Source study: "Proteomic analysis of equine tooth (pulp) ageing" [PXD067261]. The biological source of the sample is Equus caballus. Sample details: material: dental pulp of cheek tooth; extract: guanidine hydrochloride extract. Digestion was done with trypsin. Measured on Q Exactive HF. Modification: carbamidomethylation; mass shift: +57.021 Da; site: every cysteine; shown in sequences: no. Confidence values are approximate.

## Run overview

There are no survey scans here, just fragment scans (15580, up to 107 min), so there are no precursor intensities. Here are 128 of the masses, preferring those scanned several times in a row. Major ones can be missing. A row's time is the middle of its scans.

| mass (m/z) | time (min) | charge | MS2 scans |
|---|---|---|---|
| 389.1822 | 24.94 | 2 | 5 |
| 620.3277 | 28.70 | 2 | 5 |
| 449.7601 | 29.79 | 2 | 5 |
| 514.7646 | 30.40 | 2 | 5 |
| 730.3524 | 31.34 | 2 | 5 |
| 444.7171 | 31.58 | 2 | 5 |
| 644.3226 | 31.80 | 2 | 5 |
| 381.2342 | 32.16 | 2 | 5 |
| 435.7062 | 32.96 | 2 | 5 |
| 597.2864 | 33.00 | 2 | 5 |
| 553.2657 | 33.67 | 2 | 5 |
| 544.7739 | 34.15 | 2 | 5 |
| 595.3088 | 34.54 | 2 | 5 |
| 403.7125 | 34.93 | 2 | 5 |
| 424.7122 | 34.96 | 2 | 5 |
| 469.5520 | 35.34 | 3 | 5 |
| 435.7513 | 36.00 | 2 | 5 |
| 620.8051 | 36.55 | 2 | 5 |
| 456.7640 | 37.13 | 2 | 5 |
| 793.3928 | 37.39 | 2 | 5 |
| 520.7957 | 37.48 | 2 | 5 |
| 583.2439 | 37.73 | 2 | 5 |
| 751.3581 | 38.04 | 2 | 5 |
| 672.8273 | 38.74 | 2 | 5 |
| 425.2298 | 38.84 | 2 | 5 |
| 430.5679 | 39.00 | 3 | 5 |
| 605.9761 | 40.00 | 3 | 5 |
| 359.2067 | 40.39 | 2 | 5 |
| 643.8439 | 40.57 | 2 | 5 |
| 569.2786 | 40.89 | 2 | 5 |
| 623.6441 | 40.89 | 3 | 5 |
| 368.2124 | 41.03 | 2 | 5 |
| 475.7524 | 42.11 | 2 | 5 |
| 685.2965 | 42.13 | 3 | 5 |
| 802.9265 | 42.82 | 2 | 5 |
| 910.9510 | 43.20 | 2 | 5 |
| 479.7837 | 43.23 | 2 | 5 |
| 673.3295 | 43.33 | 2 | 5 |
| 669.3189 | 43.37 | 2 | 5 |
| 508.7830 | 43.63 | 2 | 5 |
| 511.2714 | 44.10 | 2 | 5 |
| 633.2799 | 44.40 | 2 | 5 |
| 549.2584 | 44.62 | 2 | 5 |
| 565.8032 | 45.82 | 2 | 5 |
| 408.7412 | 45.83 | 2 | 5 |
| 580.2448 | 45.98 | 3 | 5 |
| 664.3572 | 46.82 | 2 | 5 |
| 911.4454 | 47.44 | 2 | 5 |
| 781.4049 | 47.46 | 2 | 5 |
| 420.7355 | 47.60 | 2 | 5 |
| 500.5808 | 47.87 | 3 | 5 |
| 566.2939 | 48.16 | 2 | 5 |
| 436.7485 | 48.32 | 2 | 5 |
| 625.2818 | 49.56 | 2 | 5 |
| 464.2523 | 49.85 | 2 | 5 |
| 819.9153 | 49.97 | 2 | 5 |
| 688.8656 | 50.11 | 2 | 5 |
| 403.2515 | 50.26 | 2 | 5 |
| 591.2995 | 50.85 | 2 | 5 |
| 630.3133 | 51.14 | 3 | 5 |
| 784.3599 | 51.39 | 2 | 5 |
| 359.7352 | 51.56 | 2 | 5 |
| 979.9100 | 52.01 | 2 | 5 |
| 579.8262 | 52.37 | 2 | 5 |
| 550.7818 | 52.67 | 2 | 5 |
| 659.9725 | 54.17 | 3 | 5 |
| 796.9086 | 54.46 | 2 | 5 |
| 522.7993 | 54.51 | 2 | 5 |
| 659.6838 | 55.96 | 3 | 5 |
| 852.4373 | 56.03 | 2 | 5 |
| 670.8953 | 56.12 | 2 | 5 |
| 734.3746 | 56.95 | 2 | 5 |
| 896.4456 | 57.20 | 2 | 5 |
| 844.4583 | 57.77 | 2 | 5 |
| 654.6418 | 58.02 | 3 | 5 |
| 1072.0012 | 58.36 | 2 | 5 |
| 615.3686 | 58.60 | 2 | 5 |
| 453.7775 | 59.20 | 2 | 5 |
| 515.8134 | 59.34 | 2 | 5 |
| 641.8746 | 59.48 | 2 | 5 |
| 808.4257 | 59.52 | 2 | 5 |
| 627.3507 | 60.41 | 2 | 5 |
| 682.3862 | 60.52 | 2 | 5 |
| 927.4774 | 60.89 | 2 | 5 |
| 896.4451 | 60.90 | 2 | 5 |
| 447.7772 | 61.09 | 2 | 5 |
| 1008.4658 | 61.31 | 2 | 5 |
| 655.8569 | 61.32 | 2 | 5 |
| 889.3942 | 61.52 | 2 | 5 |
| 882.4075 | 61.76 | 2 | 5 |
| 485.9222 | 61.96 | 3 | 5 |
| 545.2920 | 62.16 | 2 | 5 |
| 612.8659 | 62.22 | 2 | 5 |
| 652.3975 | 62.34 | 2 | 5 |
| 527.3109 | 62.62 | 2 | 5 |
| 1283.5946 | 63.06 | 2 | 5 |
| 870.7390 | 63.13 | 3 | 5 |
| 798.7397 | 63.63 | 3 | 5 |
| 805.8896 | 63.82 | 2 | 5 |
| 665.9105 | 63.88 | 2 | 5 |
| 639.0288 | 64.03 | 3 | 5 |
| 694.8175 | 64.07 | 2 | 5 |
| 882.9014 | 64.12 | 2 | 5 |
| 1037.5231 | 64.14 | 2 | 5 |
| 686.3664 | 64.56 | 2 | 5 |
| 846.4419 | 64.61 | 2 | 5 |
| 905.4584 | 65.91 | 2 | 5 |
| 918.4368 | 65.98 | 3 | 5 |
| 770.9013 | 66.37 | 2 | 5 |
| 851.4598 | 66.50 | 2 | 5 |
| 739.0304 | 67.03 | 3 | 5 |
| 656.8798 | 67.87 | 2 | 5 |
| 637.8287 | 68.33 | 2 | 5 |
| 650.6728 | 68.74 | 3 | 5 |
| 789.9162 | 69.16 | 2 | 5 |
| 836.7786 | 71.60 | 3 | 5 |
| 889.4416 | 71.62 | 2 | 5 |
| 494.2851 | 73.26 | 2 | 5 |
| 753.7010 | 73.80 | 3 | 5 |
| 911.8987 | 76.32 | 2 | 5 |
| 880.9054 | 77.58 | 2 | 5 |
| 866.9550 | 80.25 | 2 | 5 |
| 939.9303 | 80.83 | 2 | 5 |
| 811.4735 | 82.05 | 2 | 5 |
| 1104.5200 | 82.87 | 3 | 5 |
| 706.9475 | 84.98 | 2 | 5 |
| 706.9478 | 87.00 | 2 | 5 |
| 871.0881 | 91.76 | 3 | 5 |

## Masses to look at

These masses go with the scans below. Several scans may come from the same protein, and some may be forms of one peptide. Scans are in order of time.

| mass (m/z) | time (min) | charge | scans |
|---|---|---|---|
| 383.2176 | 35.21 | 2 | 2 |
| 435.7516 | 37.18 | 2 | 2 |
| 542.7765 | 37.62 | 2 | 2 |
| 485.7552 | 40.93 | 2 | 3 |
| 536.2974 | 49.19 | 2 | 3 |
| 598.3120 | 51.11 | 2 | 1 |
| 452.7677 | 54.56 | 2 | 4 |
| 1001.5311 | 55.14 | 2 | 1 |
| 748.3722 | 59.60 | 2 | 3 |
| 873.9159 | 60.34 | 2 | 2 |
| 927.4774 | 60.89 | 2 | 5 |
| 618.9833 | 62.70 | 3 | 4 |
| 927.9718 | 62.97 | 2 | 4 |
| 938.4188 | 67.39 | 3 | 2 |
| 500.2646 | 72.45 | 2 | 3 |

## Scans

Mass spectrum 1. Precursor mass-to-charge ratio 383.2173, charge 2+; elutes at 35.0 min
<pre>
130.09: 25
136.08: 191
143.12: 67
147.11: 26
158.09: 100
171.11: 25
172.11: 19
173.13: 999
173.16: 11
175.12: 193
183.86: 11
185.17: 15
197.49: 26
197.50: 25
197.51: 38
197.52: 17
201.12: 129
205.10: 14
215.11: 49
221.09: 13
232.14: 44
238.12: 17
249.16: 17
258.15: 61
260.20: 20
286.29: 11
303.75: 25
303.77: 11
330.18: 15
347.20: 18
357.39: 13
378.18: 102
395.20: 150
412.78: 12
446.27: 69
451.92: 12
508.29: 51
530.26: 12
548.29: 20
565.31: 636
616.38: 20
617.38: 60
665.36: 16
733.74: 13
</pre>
Peak labels: 175.12 y1 +R, 232.14 y2 +G, 395.20 y3 +Y, 508.29 y4 +L, 565.31 y5 +G, 201.12 b2 +SL, 258.15 b3 +G, 158.09 y1-NH3, 215.11 y2-NH3, 378.18 y3-NH3, 548.29 y5-NH3, 173.13 a2, 143.12 internal LG-CO, 171.11 internal LG, 221.09 internal YG, 136.08 immonium Y
Candidates:
1) SLGLYGR: very strong, 99%

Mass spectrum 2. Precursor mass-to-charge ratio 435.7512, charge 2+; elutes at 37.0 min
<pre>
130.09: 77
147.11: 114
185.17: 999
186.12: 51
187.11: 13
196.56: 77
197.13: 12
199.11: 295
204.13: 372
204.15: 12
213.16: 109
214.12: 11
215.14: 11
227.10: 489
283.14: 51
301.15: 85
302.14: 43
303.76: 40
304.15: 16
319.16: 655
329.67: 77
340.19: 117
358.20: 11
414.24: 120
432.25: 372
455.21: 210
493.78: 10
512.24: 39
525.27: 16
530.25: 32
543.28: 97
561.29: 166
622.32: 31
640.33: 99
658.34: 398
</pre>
Peak labels: 147.11 y1 +K, 204.13 y2 +G, 319.16 y3 +D, 432.25 y4 +I, 197.13 b2 +VP, 130.09 y1-NH3, 186.12 y2-H2O, 187.11 y2-NH3, 301.15 y3-H2O, 302.14 y3-NH3, 414.24 y4-H2O, 340.19 internal PEL
Candidates:
1) VPELIDGK: moderate, 70%
2) VPLEIDGK: very weak, 20%
Two adjacent residues could be the other way round.

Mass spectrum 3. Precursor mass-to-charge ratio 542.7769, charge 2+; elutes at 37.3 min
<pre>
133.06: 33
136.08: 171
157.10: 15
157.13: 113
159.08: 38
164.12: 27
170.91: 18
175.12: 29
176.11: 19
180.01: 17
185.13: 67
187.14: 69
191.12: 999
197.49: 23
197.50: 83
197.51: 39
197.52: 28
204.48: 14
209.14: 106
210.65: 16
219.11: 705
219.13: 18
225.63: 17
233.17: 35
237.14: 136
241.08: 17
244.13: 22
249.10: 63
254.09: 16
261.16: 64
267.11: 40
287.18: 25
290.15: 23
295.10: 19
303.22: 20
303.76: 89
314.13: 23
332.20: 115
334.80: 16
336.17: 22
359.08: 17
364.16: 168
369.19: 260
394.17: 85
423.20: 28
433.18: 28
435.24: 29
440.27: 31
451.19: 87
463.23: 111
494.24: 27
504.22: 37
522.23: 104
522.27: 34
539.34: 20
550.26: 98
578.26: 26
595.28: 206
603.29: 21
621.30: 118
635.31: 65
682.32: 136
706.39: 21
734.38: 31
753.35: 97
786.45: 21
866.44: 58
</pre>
Peak labels: 133.06 y1 +N, 369.19 y3 +HV, 595.28 y5 +PE, 682.32 y6 +S, 753.35 y7 +A, 866.44 y8 +L, 219.11 b2 +AF, 332.20 b3 +L, 578.26 y5-NH3, 191.12 a2, 157.13 internal LA-CO, 159.08 internal AS, 185.13 internal LA, 209.14 internal HV-CO, 233.17 internal FL-CO, 237.14 internal HV, 249.10 internal EH-H2O, 261.16 internal FL, 267.11 internal EH, 314.13 internal SPE, 364.16 internal PEH, 451.19 internal SPEH, 463.23 internal PEHV
Candidates:
1) AFLASPEHVN: very strong, 99%

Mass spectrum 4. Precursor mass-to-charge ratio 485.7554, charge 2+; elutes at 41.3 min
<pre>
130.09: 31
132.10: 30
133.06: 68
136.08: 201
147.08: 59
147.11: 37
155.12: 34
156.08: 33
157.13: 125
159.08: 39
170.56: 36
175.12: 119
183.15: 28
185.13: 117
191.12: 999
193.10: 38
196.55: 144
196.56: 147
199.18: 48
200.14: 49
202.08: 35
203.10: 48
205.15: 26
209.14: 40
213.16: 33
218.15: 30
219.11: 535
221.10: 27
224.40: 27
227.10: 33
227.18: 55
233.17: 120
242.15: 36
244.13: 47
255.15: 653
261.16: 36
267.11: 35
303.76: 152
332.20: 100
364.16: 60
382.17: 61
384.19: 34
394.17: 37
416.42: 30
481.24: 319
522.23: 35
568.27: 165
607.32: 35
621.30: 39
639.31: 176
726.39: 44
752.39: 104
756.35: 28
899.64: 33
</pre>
Relative to scan 3, the neutral mass is about 114.04 Da lighter. The peaks in common include scan 3's b2 and b3. Moved by the same mass: scan 3's y3 to 255.15 (y2 here), y5 to 481.24 (y4 here), y6 to 568.27 (y5 here), y7 to 639.31 (y6 here), y8 to 752.39 (y7 here).
Peak labels: 255.15 y2 +HV, 384.19 y3 +E, 481.24 y4 +P, 568.27 y5 +S, 639.31 y6 +A, 752.39 y7 +L, 219.11 b2 +AF, 332.20 b3 +L, 621.30 y6-H2O, 191.12 a2, 157.13 internal LA-CO, 159.08 internal AS, 185.13 internal LA, 227.10 internal PE, 233.17 internal FL-CO, 261.16 internal FL, 267.11 internal EH, 364.16 internal PEH
Candidates:
1) AFLASPEHV: very strong, 99%

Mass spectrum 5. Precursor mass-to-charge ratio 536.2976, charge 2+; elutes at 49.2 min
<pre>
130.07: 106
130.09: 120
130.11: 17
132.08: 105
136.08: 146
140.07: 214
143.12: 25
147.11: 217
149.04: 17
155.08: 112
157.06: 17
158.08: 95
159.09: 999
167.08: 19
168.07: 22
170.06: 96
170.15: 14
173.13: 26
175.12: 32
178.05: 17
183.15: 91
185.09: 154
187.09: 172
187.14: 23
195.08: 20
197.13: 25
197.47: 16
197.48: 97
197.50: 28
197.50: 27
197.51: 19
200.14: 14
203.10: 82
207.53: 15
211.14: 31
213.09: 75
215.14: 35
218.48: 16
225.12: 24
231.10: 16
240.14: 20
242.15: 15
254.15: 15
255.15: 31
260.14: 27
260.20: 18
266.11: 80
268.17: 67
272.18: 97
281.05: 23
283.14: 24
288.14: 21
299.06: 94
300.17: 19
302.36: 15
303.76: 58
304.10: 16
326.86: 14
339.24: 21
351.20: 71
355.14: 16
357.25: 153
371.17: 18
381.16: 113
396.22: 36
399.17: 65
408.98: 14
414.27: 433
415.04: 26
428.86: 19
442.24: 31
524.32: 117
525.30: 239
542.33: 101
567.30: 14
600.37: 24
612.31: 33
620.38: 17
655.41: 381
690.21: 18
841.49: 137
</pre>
Peak labels: 147.11 y1 +K, 260.20 y2 +L, 357.25 y3 +P, 414.27 y4 +G, 542.33 y5 +Q, 655.41 y6 +L, 841.49 y7 +W, 231.10 b2 +ET, 130.09 y1-NH3, 339.24 y3-H2O, 525.30 y5-NH3, 213.09 b2-H2O, 399.17 b3-H2O, 203.10 a2, 155.08 internal GP, 183.15 internal PL-CO, 211.14 internal PL, 242.15 internal LQ, 260.14 internal TW-CO, 268.17 internal GPL, 272.18 internal WL-CO, 283.14 internal QGP, 288.14 internal TW, 300.17 internal WL, 396.22 internal LQGP, 159.09 immonium W
Candidates:
1) ETWLQGPLK: very strong, 99%

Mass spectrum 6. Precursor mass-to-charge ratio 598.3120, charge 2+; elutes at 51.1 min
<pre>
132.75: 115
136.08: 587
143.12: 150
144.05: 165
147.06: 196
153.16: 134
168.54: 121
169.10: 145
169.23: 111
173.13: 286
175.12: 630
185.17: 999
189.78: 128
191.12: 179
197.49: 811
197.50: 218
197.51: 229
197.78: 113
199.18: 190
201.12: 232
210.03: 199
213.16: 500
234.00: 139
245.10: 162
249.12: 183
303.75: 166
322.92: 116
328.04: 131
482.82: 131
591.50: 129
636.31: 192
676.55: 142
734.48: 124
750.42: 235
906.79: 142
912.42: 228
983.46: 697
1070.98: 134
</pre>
Peak labels: 175.12 y1 +R, 636.31 y5, 912.42 y7 +FE, 983.46 y8 +A, 213.16 b2 +IV, 185.17 a2
Candidates:
1) IVAFENAFER: moderate, 75%

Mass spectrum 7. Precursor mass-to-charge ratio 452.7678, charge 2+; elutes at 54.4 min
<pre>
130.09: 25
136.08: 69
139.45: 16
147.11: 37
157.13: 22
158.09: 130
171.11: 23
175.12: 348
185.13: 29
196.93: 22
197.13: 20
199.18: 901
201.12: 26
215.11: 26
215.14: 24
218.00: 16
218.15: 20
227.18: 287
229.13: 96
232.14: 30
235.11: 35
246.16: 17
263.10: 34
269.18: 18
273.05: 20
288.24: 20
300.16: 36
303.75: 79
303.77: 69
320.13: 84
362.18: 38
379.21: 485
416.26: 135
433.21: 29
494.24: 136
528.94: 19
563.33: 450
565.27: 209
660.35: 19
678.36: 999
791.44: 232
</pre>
Peak labels: 175.12 y1 +R, 232.14 y2 +G, 379.21 y3 +F, 494.24 y4 +D, 565.27 y5 +A, 678.36 y6 +L, 791.44 y7 +L, 227.18 b2 +LL, 158.09 y1-NH3, 215.11 y2-NH3, 362.18 y3-NH3, 660.35 y6-H2O, 199.18 a2, 157.13 internal LA-CO, 185.13 internal LA, 235.11 internal DF-CO, 263.10 internal DF, 300.16 internal LAD, 320.13 internal DFG
Candidates:
1) LLLADFGR: very strong, 99%

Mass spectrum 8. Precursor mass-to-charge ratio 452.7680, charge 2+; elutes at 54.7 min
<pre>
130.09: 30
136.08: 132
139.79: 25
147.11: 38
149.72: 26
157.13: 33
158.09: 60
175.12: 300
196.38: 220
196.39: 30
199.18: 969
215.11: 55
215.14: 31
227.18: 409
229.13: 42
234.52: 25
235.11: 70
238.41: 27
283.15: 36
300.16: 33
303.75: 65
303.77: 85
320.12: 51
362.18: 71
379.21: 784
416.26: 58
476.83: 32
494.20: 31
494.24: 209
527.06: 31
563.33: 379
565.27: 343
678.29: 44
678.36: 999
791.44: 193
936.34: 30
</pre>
Same precursor as scan 7 and at about the same time. Recurring here: scan 7's b2, y1, y3, y4, y5, y6 and y7.
Peak labels: 175.12 y1 +R, 379.21 y3 +FG, 494.24 y4 +D, 565.27 y5 +A, 678.36 y6 +L, 791.44 y7 +L, 227.18 b2 +LL, 158.09 y1-NH3, 215.11 y2-NH3, 362.18 y3-NH3, 199.18 a2, 300.16 internal LAD, 320.12 internal DFG
Candidates:
1) LLLADFGR: very strong, 99%

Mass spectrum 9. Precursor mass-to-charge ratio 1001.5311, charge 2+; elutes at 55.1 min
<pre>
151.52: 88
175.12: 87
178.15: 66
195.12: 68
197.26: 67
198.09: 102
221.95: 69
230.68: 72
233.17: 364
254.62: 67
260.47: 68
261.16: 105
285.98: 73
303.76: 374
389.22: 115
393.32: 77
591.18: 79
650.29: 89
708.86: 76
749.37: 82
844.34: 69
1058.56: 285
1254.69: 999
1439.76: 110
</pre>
Peak labels: 175.12 y1 +R, 650.29 y5, 749.37 y6 +V, 1058.56 y9 +PLV, 1254.69 y11 +PV, 1439.76 y13 +GQ, 261.16 b2 +FI, 389.22 b3 +Q, 233.17 a2
Candidates:
1) FIQSSGQPVPLVVESCVR: strong, 90%

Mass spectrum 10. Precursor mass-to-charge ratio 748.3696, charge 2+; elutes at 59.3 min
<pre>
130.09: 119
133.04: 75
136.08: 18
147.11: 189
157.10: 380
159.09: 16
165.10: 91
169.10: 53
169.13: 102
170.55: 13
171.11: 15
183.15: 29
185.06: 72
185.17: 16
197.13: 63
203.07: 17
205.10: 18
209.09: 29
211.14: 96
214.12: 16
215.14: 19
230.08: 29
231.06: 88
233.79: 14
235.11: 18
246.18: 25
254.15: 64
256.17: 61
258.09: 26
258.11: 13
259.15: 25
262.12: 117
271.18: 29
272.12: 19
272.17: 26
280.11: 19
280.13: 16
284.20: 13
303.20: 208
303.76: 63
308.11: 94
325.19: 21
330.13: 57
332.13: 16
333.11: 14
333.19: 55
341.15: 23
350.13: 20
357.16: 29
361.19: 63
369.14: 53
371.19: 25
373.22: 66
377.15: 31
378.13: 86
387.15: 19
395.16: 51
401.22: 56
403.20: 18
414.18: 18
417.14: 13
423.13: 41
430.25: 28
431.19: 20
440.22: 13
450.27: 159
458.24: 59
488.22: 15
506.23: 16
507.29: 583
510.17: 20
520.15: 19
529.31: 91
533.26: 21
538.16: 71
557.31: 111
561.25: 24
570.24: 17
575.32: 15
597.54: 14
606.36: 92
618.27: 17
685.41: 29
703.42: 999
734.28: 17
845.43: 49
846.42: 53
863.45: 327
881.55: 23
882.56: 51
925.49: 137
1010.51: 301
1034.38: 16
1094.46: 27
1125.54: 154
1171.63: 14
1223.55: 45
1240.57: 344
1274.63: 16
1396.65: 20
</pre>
Peak labels: 147.11 y1 +K, 246.18 y2 +V, 303.20 y3 +G, 450.27 y4 +F, 507.29 y5 +G, 606.36 y6 +V, 703.42 y7 +P, 863.45 y8 +C, 1010.51 y9 +F, 1125.54 y10 +D, 1240.57 y11 +N(+0.98), 1396.65 y13 +GV, 157.10 b2 +VG, 256.17 b3 +V, 371.19 b4 +N(+0.98), 130.09 y1-NH3, 846.42 y8-NH3, 1223.55 y11-NH3, 169.13 internal PV-CO, 197.13 internal PV, 203.07 internal N(+0.98)D-CO, 205.10 internal GF, 231.06 internal N(+0.98)D, 254.15 internal PVG, 258.09 internal CP, 262.12 internal GFG, 272.12 internal GVN(+0.98), 280.11 internal FC-CO, 308.11 internal FC, 330.13 internal VN(+0.98)D, 357.16 internal CPV, 361.19 internal VGFG, 378.13 internal N(+0.98)DF, 387.15 internal GVN(+0.98)D, 401.22 internal PVGF, 414.18 internal CPVG, 423.13 internal DFC, 458.24 internal PVGFG, 538.16 internal N(+0.98)DFC, 557.31 internal PVGFGV, 133.04 immonium C(cam)
Candidates:
1) VGVN(+0.98)DFCPVGFGVK: very strong, 99%

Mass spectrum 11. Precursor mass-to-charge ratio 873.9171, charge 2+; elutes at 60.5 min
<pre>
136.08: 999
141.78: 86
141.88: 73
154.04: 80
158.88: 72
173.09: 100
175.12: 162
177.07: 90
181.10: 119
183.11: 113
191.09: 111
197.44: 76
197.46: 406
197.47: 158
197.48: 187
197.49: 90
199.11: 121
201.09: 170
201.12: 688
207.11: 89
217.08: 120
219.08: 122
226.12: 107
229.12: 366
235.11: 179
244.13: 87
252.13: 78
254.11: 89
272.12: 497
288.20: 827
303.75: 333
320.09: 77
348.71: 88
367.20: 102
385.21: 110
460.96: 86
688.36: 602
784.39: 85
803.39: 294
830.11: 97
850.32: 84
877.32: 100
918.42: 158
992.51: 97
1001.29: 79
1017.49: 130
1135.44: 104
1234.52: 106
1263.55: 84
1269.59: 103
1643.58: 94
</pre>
Peak labels: 175.12 y1 +R, 288.20 y2 +L, 688.36 y6, 803.39 y7 +D, 918.42 y8 +N(+0.98), 1017.49 y9 +V, 1263.55 y11 +DM, 201.09 b2 +EA, 272.12 b3 +A, 385.21 b4 +L, 254.11 b3-H2O, 367.20 b4-H2O, 173.09 a2, 244.13 a3
Candidates:
1) EAALVDMVN(+0.98)DGVEDLR: very strong, 99%

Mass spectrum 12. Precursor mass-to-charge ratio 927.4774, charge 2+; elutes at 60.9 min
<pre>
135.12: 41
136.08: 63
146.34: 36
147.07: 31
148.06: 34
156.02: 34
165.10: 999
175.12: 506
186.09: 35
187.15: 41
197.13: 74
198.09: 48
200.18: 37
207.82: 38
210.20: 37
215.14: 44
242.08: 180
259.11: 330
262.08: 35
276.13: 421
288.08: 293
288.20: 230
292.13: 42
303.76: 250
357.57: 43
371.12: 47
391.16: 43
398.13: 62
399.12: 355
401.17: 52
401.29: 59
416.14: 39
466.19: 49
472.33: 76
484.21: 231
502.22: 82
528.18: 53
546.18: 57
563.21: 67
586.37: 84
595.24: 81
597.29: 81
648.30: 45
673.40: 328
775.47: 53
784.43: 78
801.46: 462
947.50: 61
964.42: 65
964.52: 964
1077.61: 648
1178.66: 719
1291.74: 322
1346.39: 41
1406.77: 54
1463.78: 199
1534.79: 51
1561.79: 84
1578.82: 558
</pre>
Peak labels: 175.12 y1 +R, 288.20 y2 +L, 401.29 y3 +I, 472.33 y4 +A, 586.37 y5 +N, 673.40 y6 +S, 801.46 y7 +Q, 964.52 y8 +Y, 1077.61 y9 +L, 1178.66 y10 +T, 1291.74 y11 +L, 1406.77 y12 +D, 1463.78 y13 +G, 1578.82 y14 +D, 276.13 b2 +FQ, 391.16 b3 +D, 563.21 b5 +GD, 784.43 y7-NH3, 947.50 y8-NH3, 1561.79 y14-NH3, 259.11 b2-NH3, 546.18 b5-NH3, 187.15 internal LT-CO, 197.13 internal LT-H2O, 215.14 internal LT, 288.08 internal DGD, 292.13 internal YQ, 401.17 internal DGDL, 416.14 internal QDGD, 136.08 immonium Y
Candidates:
1) FQDGDLTLYQSNAILR: very strong, 99%

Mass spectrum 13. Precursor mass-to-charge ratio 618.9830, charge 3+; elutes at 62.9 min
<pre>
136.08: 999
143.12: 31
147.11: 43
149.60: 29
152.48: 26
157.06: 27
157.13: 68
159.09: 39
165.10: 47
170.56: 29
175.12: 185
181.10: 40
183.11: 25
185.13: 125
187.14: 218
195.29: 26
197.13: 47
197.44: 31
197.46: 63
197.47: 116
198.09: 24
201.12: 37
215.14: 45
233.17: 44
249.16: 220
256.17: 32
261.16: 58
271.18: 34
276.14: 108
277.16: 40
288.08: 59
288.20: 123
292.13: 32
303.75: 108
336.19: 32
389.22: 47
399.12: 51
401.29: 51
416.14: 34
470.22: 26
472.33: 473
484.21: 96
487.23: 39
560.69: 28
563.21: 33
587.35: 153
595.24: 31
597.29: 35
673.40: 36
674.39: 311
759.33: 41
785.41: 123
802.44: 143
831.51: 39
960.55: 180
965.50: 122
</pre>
Compared with scan 12, the neutral mass is about 0.99 Da heavier. Recurring here: that scan's b2, b5, y1, y2, y3 and y4. Shifted by that mass: that scan's y5 to 587.35, y6 to 674.39, y7 to 802.44, y8 to 965.50.
Peak labels: 175.12 y1 +R, 288.20 y2 +L, 401.29 y3 +I, 472.33 y4 +A, 587.35 y5 +N(+0.98), 674.39 y6 +S, 802.44 y7 +Q, 965.50 y8 +Y, 276.14 b2 +FQ, 563.21 b5 +DGD, 271.18 y2-NH3, 785.41 y7-NH3, 759.33 b7-H2O, 157.13 internal AI-CO, 185.13 internal AI, 187.14 internal LT-CO, 197.13 internal LT-H2O, 215.14 internal LT, 249.16 internal LY-CO, 277.16 internal LY, 288.08 internal DGD, 292.13 internal YQ, 416.14 internal QDGD, 136.08 immonium Y
Candidates:
1) FQDGDLTLYQSN(+0.98)AILR: very strong, 99%

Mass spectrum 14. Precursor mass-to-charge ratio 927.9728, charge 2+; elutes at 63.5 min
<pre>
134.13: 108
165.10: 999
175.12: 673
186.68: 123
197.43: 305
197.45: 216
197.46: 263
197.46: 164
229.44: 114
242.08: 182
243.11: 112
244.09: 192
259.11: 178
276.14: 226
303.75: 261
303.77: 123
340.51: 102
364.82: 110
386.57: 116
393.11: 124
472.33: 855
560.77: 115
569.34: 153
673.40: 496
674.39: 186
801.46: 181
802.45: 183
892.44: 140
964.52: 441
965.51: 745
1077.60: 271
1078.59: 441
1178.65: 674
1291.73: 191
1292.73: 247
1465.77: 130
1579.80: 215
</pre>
Same neutral mass as scan 13, in a different charge state. The peaks in common include scan 13's b2, y1, y4, y6, y7 and y8.
Peak labels: 175.12 y1 +R, 472.33 y4 +AIL, 674.39 y6 +SN(+0.98), 802.45 y7 +Q, 965.51 y8 +Y, 1078.59 y9 +L, 1292.73 y11 +LT, 1579.80 y14 +DGD, 276.14 b2 +FQ, 259.11 b2-NH3
Candidates:
1) FQDGDLTLYQSN(+0.98)AILR: weak, 55%
2) FQDGDLTLYQSNAILR at M+1: very weak, 25%
3) FQDGDLTLYQ(+0.98)SNAILR: very weak, 5%

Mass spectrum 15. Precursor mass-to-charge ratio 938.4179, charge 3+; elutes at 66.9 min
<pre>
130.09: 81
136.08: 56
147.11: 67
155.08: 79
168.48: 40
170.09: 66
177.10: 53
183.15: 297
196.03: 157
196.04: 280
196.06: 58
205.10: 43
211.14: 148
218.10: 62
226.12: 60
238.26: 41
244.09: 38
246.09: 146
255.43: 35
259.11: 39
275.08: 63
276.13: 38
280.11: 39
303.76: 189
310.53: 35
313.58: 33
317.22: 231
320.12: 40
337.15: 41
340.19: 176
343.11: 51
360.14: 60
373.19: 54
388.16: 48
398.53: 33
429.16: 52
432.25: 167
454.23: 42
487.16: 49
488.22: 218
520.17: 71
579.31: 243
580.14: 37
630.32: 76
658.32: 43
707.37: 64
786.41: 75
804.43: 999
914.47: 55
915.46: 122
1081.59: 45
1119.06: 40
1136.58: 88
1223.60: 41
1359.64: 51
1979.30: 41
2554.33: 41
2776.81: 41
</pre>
Peak labels: 147.11 y1 +K, 317.22 y3 +GL, 432.25 y4 +D, 579.31 y5 +F, 707.37 y7 +GA, 804.43 y8 +P, 1136.58 y11 +GFQ, 1223.60 y12 +S, 246.09 b2 +NM, 360.14 b3 +N, 520.17 b4 +C, 130.09 y1-NH3, 786.41 y8-H2O, 914.47 y9-H2O, 915.46 y9-NH3, 343.11 b3-NH3, 218.10 a2, 155.08 internal PG, 177.10 internal GF-CO, 183.15 internal PL-CO, 205.10 internal GF, 211.14 internal PL, 226.12 internal QP, 244.09 internal EN, 259.11 internal NSG, 275.08 internal NC, 276.13 internal FQ, 320.12 internal FDG, 340.19 internal PLE, 373.19 internal FQP, 388.16 internal NCI, 454.23 internal NPLE, 488.22 internal PGAFD
Candidates:
1) NMNCIEM(+15.99)GGNPLENSGFQPGAFDGLK: strong, 90%

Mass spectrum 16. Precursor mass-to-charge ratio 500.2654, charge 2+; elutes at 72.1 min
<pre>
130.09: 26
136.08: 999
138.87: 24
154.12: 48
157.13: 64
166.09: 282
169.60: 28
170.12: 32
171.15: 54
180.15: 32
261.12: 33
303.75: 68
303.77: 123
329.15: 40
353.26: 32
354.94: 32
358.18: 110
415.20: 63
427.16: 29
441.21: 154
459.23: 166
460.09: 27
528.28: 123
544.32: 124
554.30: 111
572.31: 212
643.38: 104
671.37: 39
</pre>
Peak labels: 166.09 y1 +F, 329.15 y2 +Y, 358.18 b3 +PPY, 459.23 b4 +T, 572.31 b5 +I, 671.37 b6 +V, 441.21 b4-H2O, 554.30 b5-H2O, 544.32 a5, 643.38 a6, 261.12 internal PY, 136.08 immonium Y
Candidates:
1) PPYTIVYF: very strong, 99%

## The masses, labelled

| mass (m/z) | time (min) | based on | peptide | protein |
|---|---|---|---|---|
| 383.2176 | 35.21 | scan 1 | SLGLYGR | a variant or close relative of Glutathione S-transferase (A0A9L0RPC4) |
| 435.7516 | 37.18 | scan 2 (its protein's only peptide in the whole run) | VPELIDGK (uncertain) | CNTN4, if the peptide is right (rests on one peptide) |
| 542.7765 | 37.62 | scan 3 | AFLASPEHVN | Glutathione S-transferase (A0A9L0RPC4) |
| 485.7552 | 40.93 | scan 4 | AFLASPEHV | Glutathione S-transferase (A0A9L0RPC4) |
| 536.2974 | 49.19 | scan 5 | ETWLQGPLK | Glutathione S-transferase (A0A9L0RPC4) |
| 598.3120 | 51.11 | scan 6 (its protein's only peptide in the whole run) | IVAFENAFER (uncertain) | USO1, if the peptide is right (rests on one peptide) |
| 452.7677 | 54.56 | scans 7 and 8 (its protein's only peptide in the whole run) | LLLADFGR | PEAK3 (rests on one peptide) |
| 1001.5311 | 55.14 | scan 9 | FIQSSGQPVPLVVESCVR | ARHGAP4 |
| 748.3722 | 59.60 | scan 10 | VGVN(+0.98)DFCPVGFGVK | BGN |
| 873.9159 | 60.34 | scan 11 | EAALVDMVN(+0.98)DGVEDLR | Glutathione S-transferase (A0A9L0RPC4) |
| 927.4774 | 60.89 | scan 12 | FQDGDLTLYQSNAILR | Glutathione S-transferase (A0A9L0RPC4) |
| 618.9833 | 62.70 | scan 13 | FQDGDLTLYQSN(+0.98)AILR | Glutathione S-transferase (A0A9L0RPC4) |
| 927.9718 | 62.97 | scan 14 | FQDGDLTLYQSN(+0.98)AILR (modification uncertain) | Glutathione S-transferase (A0A9L0RPC4) |
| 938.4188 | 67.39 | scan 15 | NMNCIEM(+15.99)GGNPLENSGFQPGAFDGLK | BGN |
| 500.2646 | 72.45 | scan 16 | PPYTIVYF | Glutathione S-transferase (A0A9L0RPC4) |

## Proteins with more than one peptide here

- Scans 1, 3, 4, 5, 11, 12, 13, 14 and 16: 7 peptides of Glutathione S-transferase (LOC100053249, A0A9L0RPC4) or of its close relatives.
- Scans 10 and 15: 2 peptides of Biglycan (BGN, O46403). These scans cover residues 188-213 and 319-332 of its 372 residues.